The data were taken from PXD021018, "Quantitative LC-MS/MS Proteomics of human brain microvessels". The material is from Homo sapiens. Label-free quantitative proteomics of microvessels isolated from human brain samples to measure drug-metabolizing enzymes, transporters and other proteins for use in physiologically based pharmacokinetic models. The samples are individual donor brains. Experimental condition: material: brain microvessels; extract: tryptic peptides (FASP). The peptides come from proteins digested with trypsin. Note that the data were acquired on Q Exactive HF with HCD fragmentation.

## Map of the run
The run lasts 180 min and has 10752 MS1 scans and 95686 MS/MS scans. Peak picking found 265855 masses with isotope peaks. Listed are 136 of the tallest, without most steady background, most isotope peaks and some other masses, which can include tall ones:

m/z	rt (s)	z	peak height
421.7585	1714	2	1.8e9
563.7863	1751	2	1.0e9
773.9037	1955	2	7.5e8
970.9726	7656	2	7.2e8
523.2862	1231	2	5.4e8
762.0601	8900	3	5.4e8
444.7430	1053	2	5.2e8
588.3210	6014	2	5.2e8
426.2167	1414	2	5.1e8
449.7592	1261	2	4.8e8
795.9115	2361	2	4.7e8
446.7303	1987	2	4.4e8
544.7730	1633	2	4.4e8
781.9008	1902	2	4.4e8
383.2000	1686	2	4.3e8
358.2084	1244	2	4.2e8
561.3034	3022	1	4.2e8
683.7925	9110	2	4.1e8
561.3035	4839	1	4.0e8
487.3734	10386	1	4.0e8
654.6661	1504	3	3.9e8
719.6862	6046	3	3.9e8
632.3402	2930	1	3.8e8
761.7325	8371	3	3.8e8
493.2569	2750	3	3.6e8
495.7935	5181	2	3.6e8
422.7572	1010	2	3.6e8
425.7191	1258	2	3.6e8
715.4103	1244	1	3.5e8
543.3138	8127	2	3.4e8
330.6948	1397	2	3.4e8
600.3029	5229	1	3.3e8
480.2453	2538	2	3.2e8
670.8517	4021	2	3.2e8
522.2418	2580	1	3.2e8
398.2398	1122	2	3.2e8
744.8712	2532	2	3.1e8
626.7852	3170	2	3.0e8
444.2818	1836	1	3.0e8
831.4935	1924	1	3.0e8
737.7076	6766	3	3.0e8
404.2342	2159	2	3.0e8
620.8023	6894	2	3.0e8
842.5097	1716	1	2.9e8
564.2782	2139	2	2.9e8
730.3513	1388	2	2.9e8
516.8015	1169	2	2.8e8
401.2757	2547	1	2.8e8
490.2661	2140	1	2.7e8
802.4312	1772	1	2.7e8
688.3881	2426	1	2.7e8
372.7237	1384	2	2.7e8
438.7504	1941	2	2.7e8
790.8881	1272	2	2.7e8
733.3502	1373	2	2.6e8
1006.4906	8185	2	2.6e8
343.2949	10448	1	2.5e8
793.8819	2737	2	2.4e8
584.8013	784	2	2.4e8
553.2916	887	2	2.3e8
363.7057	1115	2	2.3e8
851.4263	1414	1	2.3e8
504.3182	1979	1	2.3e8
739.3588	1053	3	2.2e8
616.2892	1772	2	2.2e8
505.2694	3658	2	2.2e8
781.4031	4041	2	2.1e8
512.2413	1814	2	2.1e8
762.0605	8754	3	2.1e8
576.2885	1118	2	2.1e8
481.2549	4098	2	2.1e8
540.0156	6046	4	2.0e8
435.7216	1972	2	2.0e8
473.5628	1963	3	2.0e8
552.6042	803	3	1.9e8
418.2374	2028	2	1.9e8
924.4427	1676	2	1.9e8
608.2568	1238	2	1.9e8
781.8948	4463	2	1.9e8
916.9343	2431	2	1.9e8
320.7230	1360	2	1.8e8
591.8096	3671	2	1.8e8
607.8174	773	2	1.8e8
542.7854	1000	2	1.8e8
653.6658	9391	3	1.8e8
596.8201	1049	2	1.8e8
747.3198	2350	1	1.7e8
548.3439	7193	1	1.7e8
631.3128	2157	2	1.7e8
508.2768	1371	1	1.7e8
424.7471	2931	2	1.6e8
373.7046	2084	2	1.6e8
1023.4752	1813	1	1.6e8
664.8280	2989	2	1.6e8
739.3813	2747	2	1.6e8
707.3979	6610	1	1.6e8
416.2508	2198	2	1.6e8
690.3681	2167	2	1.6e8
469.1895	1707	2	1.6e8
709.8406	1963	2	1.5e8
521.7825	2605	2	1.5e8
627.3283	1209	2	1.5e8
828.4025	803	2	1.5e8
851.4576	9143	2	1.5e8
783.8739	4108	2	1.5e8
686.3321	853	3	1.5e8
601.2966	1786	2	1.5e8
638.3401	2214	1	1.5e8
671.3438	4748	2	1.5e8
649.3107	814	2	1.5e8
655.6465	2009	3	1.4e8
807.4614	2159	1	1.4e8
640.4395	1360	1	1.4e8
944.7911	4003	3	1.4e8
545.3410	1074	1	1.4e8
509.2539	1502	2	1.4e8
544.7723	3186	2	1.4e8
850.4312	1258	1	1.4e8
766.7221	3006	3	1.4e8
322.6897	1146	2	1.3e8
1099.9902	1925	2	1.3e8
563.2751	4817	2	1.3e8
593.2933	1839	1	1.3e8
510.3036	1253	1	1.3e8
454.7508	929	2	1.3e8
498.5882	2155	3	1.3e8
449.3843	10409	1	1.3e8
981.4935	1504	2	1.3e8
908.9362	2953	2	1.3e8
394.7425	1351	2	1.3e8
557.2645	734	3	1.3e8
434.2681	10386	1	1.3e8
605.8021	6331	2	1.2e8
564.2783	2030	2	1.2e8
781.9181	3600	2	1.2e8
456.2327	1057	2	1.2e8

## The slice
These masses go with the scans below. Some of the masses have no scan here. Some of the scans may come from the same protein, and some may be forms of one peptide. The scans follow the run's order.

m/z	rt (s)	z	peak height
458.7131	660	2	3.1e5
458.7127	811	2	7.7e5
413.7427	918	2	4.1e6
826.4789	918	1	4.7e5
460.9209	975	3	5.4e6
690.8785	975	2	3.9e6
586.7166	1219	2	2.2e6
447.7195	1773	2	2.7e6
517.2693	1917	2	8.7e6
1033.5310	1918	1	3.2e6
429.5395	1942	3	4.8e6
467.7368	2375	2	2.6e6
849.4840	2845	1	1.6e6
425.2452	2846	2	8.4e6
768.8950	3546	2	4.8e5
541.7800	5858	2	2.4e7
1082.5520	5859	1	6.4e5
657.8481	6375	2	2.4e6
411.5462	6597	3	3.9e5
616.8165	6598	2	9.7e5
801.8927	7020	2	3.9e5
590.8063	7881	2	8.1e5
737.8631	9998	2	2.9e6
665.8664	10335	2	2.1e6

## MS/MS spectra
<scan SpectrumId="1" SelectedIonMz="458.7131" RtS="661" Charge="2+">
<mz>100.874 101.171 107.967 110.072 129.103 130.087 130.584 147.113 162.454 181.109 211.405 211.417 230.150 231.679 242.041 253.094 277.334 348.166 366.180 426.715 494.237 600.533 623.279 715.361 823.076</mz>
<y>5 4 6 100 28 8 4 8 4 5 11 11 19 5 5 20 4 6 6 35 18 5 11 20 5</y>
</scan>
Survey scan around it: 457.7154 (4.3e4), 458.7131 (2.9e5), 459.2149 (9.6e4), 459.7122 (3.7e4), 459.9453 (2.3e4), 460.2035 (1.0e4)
ID: HDLQEM(ox)K, high
Annotated peaks: 110.072 = immonium H, 426.715 = p-CH4SO 2+, 129.103 = y1-H2O, 253.094 = b2, 715.361 = y6-CH4SO, 230.150 = y2-CH4SO, 494.237 = b4, 623.279 = b5, 147.113 = y1, 130.087 = y1-NH3, 348.166 = b3-H2O, 366.180 = b3

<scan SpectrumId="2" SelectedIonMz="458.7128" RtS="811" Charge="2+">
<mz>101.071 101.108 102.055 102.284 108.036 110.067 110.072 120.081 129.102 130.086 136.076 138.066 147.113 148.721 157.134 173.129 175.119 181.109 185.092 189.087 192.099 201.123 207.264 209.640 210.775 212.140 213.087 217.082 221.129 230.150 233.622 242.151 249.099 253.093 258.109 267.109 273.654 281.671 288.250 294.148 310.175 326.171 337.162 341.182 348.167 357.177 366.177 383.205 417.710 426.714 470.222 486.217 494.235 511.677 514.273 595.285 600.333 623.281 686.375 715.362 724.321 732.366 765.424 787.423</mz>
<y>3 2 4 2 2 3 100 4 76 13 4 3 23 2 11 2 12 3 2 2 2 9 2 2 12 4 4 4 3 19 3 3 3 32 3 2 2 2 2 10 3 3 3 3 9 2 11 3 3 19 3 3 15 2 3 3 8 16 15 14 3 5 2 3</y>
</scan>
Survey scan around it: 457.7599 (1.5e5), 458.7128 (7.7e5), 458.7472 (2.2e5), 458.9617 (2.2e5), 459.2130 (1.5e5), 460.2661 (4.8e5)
Same precursor as scan 1, but 3 min later. The peaks in common include that scan's b2, b3, b4, b5 and y1.
ID: HDLQEM(ox)K, high
Annotated peaks: 110.072 = immonium H, 129.102 = y1-H2O, 253.093 = b2, 147.113 = y1, 426.714 = p-CH4SO 2+, 230.150 = y2-CH4SO, 623.281 = b5, 494.235 = b4, 715.362 = y6-CH4SO, 130.086 = y1-NH3, 366.177 = b3, 294.148 = y2, 348.167 = b3-H2O, 600.333 = y5-CH4SO, 102.055 = immonium E, 258.109 = internal-QE, 486.217 = internal-DLQE, 595.285 = a5, 101.071 = immonium Q, 242.151 = internal-LQ, 101.108 = immonium K, 357.177 = internal-DLQ

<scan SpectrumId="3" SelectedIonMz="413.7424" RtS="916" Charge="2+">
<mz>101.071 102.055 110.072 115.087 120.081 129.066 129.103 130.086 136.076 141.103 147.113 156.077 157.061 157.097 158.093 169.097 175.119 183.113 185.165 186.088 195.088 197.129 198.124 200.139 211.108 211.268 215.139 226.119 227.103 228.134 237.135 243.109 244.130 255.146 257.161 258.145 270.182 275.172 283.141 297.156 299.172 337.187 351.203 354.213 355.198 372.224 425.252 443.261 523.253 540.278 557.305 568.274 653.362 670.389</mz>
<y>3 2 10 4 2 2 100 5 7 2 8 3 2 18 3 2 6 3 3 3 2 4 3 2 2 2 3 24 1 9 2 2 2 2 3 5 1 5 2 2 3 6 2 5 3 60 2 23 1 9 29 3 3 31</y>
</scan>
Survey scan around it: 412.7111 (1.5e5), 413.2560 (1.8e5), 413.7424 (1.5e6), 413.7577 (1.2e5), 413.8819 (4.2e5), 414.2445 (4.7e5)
ID: GVINAPQK, high
Annotated peaks: 129.103 = a2, 372.224 = y3, 670.389 = y6, 557.305 = y5, 226.119 = internal-PQ, 443.261 = y4, 157.097 = b2, 228.134 = internal-IN, 540.278 = y5-NH3, 147.113 = y1, 354.213 = y3-H2O, 275.172 = y2, 130.086 = y1-NH3, 258.145 = y2-NH3, 653.362 = y6-NH3, 257.161 = y2-H2O, 101.071 = immonium Q, 355.198 = y3-NH3, 198.124 = internal-PQ-CO, 299.172 = internal-INA, 158.093 = internal-NA-CO, 186.088 = internal-NA, 283.141 = internal-NAP, 169.097 = internal-AP, 141.103 = internal-AP-CO, 425.252 = y4-H2O, 200.139 = internal-IN-CO, 297.156 = internal-APQ, 270.182 = b3

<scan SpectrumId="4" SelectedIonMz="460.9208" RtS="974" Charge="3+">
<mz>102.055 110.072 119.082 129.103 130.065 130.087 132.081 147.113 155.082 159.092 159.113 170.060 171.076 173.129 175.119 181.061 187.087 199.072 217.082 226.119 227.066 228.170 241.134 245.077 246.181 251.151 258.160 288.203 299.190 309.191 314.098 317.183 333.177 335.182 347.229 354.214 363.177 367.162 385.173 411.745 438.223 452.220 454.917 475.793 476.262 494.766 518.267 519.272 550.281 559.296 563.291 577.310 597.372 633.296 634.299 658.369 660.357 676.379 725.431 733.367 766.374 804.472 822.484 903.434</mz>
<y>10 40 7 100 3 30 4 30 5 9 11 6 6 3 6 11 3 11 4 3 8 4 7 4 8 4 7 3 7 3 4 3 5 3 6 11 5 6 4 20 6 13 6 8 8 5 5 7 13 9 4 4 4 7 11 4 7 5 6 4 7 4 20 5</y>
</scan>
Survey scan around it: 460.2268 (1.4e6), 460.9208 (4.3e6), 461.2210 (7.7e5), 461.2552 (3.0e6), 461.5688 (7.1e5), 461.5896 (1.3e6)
ID: EDSVKPGAHLTVK, high
Annotated peaks: 129.103 = y1-H2O, 110.072 = immonium H, 147.113 = y1, 130.087 = y1-NH3, 822.484 = y8, 411.745 = y8 2+, 452.220 = b9-H2O 2+, 354.214 = y7-H2O 2+, 102.055 = a1, 227.066 = b2-H2O, 246.181 = y2, 475.793 = y9 2+, 476.262 = internal-PGAHL, 299.190 = y5 2+, 766.374 = b8-H2O, 347.229 = y3, 454.917 = p-H2O 3+, 725.431 = y7, 363.177 = internal-PGAH, 903.434 = b9-H2O, 155.082 = internal-PG, 251.151 = internal-HL, 577.310 = internal-PGAHLT, 314.098 = b3-H2O, 228.170 = y2-H2O, 217.082 = a2, 597.372 = y5, 245.077 = b2, 804.472 = y8-H2O, 226.119 = internal-PGA

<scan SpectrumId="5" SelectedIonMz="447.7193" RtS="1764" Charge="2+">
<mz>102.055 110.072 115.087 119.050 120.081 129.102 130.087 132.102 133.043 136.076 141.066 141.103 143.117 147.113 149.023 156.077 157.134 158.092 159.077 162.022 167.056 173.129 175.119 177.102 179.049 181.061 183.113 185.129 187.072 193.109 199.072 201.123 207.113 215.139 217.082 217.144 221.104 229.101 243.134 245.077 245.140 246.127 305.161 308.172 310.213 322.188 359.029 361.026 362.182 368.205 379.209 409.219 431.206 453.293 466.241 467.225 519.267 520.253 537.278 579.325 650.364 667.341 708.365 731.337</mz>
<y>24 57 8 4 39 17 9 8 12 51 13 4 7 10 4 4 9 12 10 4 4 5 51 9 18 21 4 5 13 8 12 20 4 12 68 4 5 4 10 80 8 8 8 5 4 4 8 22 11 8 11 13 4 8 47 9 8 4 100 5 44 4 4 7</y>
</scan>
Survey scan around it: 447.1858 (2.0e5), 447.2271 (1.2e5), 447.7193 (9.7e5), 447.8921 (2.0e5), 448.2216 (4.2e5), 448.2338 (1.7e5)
ID: DEIASGFR, high
Annotated peaks: 537.278 = y5, 245.077 = b2, 217.082 = a2, 175.119 = y1, 466.241 = y4, 650.364 = y6, 120.081 = immonium F, 102.055 = immonium E, 141.066 = internal-AS-H2O, 215.139 = internal-EI-CO, 158.092 = y1-NH3, 379.209 = y3, 362.182 = y3-NH3, 243.134 = internal-EI, 159.077 = internal-AS, 157.134 = internal-IA-CO, 519.267 = y5-H2O, 305.161 = y2-NH3, 185.129 = internal-IA, 520.253 = y5-NH3, 322.188 = y2

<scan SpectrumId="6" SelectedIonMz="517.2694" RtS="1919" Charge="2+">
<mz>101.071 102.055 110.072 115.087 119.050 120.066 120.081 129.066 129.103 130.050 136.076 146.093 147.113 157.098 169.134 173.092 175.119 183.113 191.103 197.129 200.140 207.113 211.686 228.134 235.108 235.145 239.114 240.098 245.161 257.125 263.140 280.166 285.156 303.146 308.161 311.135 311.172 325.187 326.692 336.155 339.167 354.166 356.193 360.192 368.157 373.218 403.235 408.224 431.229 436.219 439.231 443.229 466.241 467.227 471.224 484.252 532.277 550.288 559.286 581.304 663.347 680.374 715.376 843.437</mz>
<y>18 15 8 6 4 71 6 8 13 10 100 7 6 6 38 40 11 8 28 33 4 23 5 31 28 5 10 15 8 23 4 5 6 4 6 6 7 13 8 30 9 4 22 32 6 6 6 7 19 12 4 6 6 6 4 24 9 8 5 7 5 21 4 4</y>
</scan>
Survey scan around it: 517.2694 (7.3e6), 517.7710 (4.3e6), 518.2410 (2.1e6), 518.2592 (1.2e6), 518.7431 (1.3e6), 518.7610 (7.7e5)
ID: AGVQQPVYAT, high
Annotated peaks: 136.076 = immonium Y, 120.066 = y1, 173.092 = y2-H2O, 169.134 = internal-PV-CO, 197.129 = internal-PV, 360.192 = internal-PVY, 228.134 = b3, 336.155 = y3-H2O, 235.108 = internal-YA, 191.103 = y2, 484.252 = b5, 207.113 = internal-YA-CO, 257.125 = internal-QQ, 356.193 = b4, 680.374 = b7, 431.229 = internal-PVYA, 101.071 = a2, 102.055 = y1-H2O, 129.103 = internal-GV-CO, 325.187 = internal-QPV, 532.277 = y5-H2O, 339.167 = b4-NH3, 550.288 = y5, 129.066 = b2, 581.304 = b6, 285.156 = internal-GVQ, 157.098 = internal-GV, 467.227 = b5-NH3, 466.241 = b5-H2O, 663.347 = b7-NH3, 235.145 = internal-VY-CO, 263.140 = internal-VY, 843.437 = b8, 354.166 = y3, 200.140 = a3

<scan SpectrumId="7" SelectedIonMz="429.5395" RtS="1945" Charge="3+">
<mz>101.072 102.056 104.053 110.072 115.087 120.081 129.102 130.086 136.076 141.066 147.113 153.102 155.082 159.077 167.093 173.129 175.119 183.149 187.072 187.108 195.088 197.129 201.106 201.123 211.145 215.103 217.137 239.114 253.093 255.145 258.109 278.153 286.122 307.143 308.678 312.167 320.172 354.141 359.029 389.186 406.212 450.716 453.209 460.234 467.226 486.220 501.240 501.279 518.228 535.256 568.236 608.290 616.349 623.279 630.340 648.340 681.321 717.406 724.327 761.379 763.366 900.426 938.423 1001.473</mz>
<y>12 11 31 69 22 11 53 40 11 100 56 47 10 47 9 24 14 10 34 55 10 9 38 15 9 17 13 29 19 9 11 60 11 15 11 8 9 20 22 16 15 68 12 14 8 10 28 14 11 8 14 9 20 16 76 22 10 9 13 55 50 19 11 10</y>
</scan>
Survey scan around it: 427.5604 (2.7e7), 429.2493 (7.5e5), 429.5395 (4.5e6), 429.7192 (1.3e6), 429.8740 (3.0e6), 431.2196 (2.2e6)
ID: ADVTHDLQEMK, high
Annotated peaks: 110.072 = immonium H, 450.716 = y7 2+, 278.153 = y2, 147.113 = y1, 187.108 = internal-DV-CO, 129.102 = y1-H2O, 763.366 = y6, 159.077 = a2, 130.086 = y1-NH3, 187.072 = b2, 104.053 = immonium M, 239.114 = internal-TH, 501.240 = y8 2+, 173.129 = internal-VT-CO, 648.340 = y5, 354.141 = internal-THD, 253.093 = internal-HD, 900.426 = y7, 215.103 = internal-DV, 389.186 = y3-H2O, 201.123 = internal-VT, 101.072 = immonium Q, 453.209 = internal-DVTH, 102.056 = immonium E, 258.109 = internal-QE, 518.228 = y4-NH3, 486.220 = internal-DLQE, 1001.473 = y8, 608.290 = y10 2+, 535.256 = y4, 467.226 = internal-THDL

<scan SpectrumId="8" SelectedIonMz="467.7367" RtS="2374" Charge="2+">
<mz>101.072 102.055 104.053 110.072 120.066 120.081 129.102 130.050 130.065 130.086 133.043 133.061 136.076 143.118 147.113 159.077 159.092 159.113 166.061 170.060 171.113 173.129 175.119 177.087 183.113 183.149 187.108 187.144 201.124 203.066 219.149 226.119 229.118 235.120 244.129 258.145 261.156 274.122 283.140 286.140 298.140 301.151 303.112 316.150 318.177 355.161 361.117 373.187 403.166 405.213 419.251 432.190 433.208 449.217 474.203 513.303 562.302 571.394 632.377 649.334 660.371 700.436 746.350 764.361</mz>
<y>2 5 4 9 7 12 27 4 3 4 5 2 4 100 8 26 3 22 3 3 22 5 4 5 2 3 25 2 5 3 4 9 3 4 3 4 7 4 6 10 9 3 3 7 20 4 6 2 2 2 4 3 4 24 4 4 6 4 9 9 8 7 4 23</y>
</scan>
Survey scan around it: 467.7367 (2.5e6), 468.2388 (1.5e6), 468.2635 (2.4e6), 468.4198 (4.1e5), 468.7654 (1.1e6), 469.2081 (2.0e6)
ID: GLDSIMGNK, high
Annotated peaks: 143.118 = a2, 129.102 = y1-H2O, 449.217 = y4, 764.361 = y7, 171.113 = b2, 318.177 = y3, 286.140 = b3, 649.334 = y6, 298.140 = internal-LDS-H2O, 147.113 = y1, 261.156 = y2, 316.150 = internal-LDS, 562.302 = y5, 173.129 = internal-SI-CO, 201.124 = internal-SI, 130.086 = y1-NH3, 258.145 = a3, 104.053 = immonium M, 355.161 = b4-H2O, 746.350 = y7-H2O, 244.129 = y2-NH3, 432.190 = y4-NH3, 203.066 = internal-DS, 301.151 = y3-NH3, 303.112 = internal-MGN, 229.118 = internal-LD, 183.113 = internal-SI-H2O

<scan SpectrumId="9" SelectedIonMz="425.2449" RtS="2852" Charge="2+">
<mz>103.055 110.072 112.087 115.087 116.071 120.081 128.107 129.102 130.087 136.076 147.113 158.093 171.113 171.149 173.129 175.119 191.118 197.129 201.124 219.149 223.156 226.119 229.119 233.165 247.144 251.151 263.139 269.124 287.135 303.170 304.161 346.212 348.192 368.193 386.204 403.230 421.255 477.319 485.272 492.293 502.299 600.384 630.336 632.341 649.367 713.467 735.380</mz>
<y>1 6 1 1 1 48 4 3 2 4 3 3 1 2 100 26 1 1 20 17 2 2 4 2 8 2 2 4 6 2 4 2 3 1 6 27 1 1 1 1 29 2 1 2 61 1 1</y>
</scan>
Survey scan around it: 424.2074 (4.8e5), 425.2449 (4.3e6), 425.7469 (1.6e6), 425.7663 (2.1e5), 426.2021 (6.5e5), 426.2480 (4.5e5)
ID: SLFVVER, high
Annotated peaks: 173.129 = a2, 649.367 = y5, 120.081 = immonium F, 502.299 = y4, 403.230 = y3, 175.119 = y1, 201.124 = b2, 219.149 = internal-FV-CO, 247.144 = internal-FV, 287.135 = y2-NH3, 386.204 = y3-NH3, 229.119 = internal-VE, 304.161 = y2, 348.192 = b3, 158.093 = y1-NH3, 346.212 = internal-FVV, 632.341 = y5-NH3, 112.087 = immonium R-NH3, 485.272 = y4-NH3

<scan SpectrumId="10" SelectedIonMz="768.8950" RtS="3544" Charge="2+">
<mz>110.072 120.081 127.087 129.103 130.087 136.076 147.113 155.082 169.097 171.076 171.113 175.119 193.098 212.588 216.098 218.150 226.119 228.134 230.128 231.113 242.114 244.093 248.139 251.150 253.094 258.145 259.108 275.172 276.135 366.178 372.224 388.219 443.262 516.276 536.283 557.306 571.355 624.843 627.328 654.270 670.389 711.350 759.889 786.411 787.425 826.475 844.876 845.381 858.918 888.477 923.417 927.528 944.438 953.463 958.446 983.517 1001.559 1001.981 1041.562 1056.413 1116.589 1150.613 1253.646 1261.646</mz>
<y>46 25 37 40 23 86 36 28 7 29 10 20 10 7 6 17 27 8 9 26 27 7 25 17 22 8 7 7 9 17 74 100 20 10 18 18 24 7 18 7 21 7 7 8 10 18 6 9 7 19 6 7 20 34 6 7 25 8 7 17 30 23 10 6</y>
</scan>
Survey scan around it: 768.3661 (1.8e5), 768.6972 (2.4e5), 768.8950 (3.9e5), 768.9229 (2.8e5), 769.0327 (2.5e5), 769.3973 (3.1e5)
Relative to scan 3, this peptide measures about 710.31 Da heavier. Recurring here: scan 3's y1, y2, y3, y4, y5 and y6.
ID: QFGYNTGVINAPQK, high
Annotated peaks: 136.076 = immonium Y, 372.224 = y3, 129.103 = y1-H2O, 147.113 = y1, 120.081 = immonium F, 248.139 = a2, 130.087 = y1-NH3, 670.389 = y6, 443.262 = y4, 557.306 = y5, 826.475 = y8, 276.135 = b2, 258.145 = y2-NH3, 927.528 = y9, 1041.562 = y10, 759.889 = p-H2O 2+, 275.172 = y2, 259.108 = b2-NH3, 1261.646 = y12

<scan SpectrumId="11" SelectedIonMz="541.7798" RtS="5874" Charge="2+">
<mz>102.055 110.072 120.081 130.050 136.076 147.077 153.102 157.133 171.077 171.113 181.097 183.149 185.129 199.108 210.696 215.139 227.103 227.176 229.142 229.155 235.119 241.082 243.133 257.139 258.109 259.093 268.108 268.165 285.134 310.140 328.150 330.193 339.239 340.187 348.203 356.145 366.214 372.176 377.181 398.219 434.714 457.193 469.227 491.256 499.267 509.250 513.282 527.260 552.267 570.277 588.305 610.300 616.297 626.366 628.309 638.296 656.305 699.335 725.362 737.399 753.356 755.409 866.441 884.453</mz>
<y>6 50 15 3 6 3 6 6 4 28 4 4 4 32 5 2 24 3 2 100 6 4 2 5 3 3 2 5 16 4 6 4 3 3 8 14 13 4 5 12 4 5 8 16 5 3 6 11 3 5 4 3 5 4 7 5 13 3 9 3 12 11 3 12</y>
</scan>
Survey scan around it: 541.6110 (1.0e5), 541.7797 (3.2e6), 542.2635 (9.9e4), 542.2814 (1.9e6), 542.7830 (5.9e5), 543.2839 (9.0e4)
ID: TPEELFHPL, high
Annotated peaks: 229.155 = y2, 110.072 = immonium H, 199.108 = b2, 171.113 = a2, 227.103 = internal-PE, 491.256 = y8 2+, 285.134 = internal-FH, 120.081 = immonium F, 356.145 = internal-PEE, 366.214 = y3, 884.453 = y7, 398.219 = internal-LFH, 753.356 = internal-PEELFH, 755.409 = y6, 527.260 = internal-ELFH, 348.203 = y3-H2O, 469.227 = internal-PEEL, 328.150 = b3, 102.055 = immonium E, 513.282 = y4, 235.119 = internal-HP, 616.297 = internal-PEELF, 257.139 = internal-FH-CO, 570.277 = b5, 457.193 = b4, 181.097 = b2-H2O, 310.140 = b3-H2O, 626.366 = y5, 372.176 = internal-EEL, 241.082 = internal-EE-H2O, 699.335 = b6-H2O, 259.093 = internal-EE, 737.399 = y6-H2O, 552.267 = b5-H2O, 866.441 = y7-H2O, 215.139 = internal-EL-CO, 243.133 = internal-EL

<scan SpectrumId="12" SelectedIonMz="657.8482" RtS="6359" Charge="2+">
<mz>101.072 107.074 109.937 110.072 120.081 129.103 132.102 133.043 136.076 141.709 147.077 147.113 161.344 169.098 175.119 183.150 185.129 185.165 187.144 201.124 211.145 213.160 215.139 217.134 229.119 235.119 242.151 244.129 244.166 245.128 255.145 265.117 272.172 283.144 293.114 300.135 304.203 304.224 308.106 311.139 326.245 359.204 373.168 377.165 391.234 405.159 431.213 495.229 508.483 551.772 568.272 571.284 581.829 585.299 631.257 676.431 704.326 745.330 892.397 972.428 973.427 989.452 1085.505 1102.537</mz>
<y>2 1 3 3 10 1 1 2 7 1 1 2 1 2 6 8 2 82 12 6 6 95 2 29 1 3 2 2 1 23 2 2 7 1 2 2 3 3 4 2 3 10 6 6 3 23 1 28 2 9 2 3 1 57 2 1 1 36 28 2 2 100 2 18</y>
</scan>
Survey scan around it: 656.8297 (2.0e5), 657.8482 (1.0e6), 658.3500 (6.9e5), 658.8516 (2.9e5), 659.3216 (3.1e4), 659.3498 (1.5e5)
ID: IVLPFC(cam)PESPR, high
Annotated peaks: 989.452 = y8, 213.160 = b2, 185.165 = a2, 585.299 = y5, 745.330 = y6, 217.134 = internal-PF-CO, 495.229 = y8 2+, 892.397 = y7, 405.159 = internal-PFC(cam), 245.128 = internal-PF, 1102.537 = y9, 120.081 = immonium F, 359.204 = y3, 551.772 = y9 2+, 183.150 = internal-LP-CO, 272.172 = y2, 211.145 = internal-LP, 175.119 = y1, 373.168 = y6 2+, 308.106 = internal-FC(cam), 326.245 = b3, 568.272 = y5-NH3, 133.043 = immonium C(cam), 1085.505 = y9-NH3, 631.257 = internal-PFC(cam)PE, 255.145 = y2-NH3, 972.428 = y8-NH3

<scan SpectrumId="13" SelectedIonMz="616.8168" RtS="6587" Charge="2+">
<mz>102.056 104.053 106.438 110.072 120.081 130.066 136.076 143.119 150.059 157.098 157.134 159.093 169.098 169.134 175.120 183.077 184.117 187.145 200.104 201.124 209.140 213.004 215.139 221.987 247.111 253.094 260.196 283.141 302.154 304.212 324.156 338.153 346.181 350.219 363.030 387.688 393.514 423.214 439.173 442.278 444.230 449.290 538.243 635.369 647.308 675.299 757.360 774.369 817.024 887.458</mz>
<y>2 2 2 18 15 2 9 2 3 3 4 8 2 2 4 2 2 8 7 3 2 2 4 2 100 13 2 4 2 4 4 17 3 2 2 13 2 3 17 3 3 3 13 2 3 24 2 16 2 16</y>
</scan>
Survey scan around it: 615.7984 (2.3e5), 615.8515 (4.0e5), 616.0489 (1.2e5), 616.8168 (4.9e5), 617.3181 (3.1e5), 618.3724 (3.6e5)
ID: DHWVHVLVPM, high
Annotated peaks: 247.111 = y2, 675.299 = b5, 110.072 = immonium H, 439.173 = b3, 338.153 = b5 2+, 887.458 = b7, 774.369 = b6, 253.094 = b2, 387.688 = b6 2+, 538.243 = b4, 159.093 = immonium W, 444.230 = b7 2+, 150.059 = y1, 346.181 = y3, 423.214 = internal-HWV, 449.290 = internal-VHVL, 647.308 = a5, 350.219 = internal-HVL, 104.053 = immonium M

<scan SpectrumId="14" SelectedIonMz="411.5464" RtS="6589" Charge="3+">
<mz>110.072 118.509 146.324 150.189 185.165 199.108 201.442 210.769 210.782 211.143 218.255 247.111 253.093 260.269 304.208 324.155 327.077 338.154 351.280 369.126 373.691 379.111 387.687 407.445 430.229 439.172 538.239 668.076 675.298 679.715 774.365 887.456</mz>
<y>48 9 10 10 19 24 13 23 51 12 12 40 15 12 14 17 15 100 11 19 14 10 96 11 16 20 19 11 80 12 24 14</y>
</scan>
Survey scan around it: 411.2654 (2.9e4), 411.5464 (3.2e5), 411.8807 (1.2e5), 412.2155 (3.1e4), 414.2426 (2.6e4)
The same neutral mass as scan 13, at another charge and at about the same time. The peaks in common include scan 13's b3, b4, b5, b5 2+, b6, b6 2+, b7 and y2.
ID: DHWVHVLVPM, high
Annotated peaks: 338.154 = b5 2+, 387.687 = b6 2+, 675.298 = b5, 110.072 = immonium H, 247.111 = y2, 774.365 = b6, 439.172 = b3, 538.239 = b4, 253.093 = b2, 887.456 = b7

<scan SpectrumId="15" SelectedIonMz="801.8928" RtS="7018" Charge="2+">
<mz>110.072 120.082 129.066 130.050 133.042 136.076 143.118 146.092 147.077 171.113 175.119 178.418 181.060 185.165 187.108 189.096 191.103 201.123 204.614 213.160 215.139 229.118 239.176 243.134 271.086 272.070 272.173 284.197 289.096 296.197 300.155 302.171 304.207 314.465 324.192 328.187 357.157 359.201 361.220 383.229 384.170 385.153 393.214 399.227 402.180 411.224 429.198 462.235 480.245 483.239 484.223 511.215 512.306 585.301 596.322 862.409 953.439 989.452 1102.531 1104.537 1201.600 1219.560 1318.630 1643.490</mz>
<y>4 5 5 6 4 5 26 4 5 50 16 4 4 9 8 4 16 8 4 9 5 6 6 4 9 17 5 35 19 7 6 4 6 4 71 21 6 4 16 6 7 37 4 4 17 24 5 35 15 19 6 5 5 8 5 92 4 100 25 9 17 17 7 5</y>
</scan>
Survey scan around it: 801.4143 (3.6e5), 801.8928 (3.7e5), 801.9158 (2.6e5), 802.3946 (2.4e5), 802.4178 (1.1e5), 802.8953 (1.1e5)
Compared with scan 12, this peptide measures about 288.09 Da heavier. The peaks in common include scan 12's y1, y2, y3, y5, y8 and y9.
ID: QC(cam)IVLPFC(cam)PESPR, high
Annotated peaks: 989.452 = y8, 385.153 = b3-NH3, 1102.531 = y9, 483.239 = b4-H2O, 289.096 = b2, 402.180 = b3, 272.070 = b2-NH3, 1201.600 = y10, 175.119 = y1, 271.086 = b2-H2O, 585.301 = y5, 384.170 = b3-H2O, 484.223 = b4-NH3, 596.322 = b5-H2O, 272.173 = y2, 120.082 = immonium F, 359.201 = y3, 133.042 = immonium C(cam)

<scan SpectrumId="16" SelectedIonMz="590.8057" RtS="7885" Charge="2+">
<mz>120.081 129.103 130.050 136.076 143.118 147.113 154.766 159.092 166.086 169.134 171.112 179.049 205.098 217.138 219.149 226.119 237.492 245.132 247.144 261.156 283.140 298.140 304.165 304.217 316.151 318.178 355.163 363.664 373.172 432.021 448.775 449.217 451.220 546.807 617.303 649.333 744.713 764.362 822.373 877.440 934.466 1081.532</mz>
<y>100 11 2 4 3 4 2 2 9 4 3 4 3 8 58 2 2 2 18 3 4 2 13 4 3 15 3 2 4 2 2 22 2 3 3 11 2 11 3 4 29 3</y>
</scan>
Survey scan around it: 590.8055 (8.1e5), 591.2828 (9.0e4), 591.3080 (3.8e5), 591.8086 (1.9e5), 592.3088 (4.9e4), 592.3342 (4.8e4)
Relative to scan 8, this peptide measures about 246.14 Da heavier. Recurring here: scan 8's y1, y2, y3, y4, y6 and y7.
ID: VFGLDSIMGNK, high
Annotated peaks: 120.081 = immonium F, 219.149 = a2, 934.466 = y9, 449.217 = y4, 247.144 = b2, 318.178 = y3, 304.165 = b3, 129.103 = y1-H2O, 764.362 = y7, 649.333 = y6, 217.138 = internal-IM-CO, 373.172 = internal-GLDS, 877.440 = y8, 147.113 = y1, 143.118 = internal-GL-CO, 171.112 = internal-GL, 205.098 = internal-FG, 316.151 = internal-LDS, 1081.532 = y10, 261.156 = y2, 298.140 = internal-LDS-H2O, 245.132 = internal-IM

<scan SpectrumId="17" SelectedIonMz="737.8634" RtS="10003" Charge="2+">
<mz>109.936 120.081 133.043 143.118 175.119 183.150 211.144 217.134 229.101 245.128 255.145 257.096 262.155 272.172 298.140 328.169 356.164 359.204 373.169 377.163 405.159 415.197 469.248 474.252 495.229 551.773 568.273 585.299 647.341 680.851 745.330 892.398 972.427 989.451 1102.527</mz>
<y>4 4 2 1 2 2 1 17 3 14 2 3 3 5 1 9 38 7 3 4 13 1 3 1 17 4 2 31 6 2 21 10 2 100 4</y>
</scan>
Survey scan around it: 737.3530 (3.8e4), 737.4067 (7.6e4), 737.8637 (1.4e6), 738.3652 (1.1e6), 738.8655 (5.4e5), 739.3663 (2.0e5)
Relative to scan 15, the neutral mass is about 128.06 Da lighter. The peaks in common include scan 15's y1, y2, y3, y5, y8 and y9.
ID: C(cam)IVLPFC(cam)PESPR, high
Annotated peaks: 989.451 = y8, 585.299 = y5, 745.330 = y6, 495.229 = y8 2+, 217.134 = internal-PF-CO, 245.128 = internal-PF, 405.159 = internal-PFC(cam), 892.398 = y7, 359.204 = y3, 272.172 = y2, 120.081 = immonium F, 551.773 = y9 2+, 1102.527 = y9, 373.169 = y6 2+, 255.145 = y2-NH3, 972.427 = y8-NH3, 133.043 = a1, 183.150 = internal-LP-CO, 175.119 = y1, 568.273 = y5-NH3, 211.144 = internal-LP

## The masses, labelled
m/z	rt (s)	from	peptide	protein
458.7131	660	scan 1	HDLQEM(ox)K	SLC2A1
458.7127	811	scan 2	HDLQEM(ox)K	SLC2A1
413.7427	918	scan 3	GVINAPQK	SLC2A1 (or a close relative)
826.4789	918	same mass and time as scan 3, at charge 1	GVINAPQK	SLC2A1 (or a close relative)
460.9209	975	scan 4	EDSVKPGAHLTVK	HNRNPA3
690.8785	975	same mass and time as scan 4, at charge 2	EDSVKPGAHLTVK	HNRNPA3
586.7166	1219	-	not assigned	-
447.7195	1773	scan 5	DEIASGFR	SLC2A1
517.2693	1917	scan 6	AGVQQPVYAT	SLC2A1
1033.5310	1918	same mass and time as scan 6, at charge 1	AGVQQPVYAT	SLC2A1
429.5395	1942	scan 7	ADVTHDLQEMK	SLC2A1
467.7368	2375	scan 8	GLDSIMGNK	SLC2A1
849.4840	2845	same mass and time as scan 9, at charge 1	SLFVVER	SLC2A1
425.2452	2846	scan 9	SLFVVER	SLC2A1
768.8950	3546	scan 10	QFGYNTGVINAPQK	SLC2A1
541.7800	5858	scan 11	TPEELFHPL	SLC2A1
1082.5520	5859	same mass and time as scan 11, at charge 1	TPEELFHPL	SLC2A1
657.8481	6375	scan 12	IVLPFC(cam)PESPR	SLC2A1
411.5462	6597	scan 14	DHWVHVLVPM	NDUFB1
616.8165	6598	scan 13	DHWVHVLVPM	NDUFB1
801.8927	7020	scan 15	QC(cam)IVLPFC(cam)PESPR	SLC2A1
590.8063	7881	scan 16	VFGLDSIMGNK	SLC2A1
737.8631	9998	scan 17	C(cam)IVLPFC(cam)PESPR	SLC2A1
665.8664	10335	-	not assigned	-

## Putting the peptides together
- Scans 1, 2, 3, 5, 6, 7, 8, 9, 10, 11, 12, 15, 16 and 17: 13 peptides of Solute carrier family 2, facilitated glucose transporter member 1 (SLC2A1, P11166). These scans cover residues 25-38, 173-183, 200-212, 235-245, 301-310, 324-330, 461-468 and 478-486 of its 492 residues. 1 of the peptides could also come from a close relative.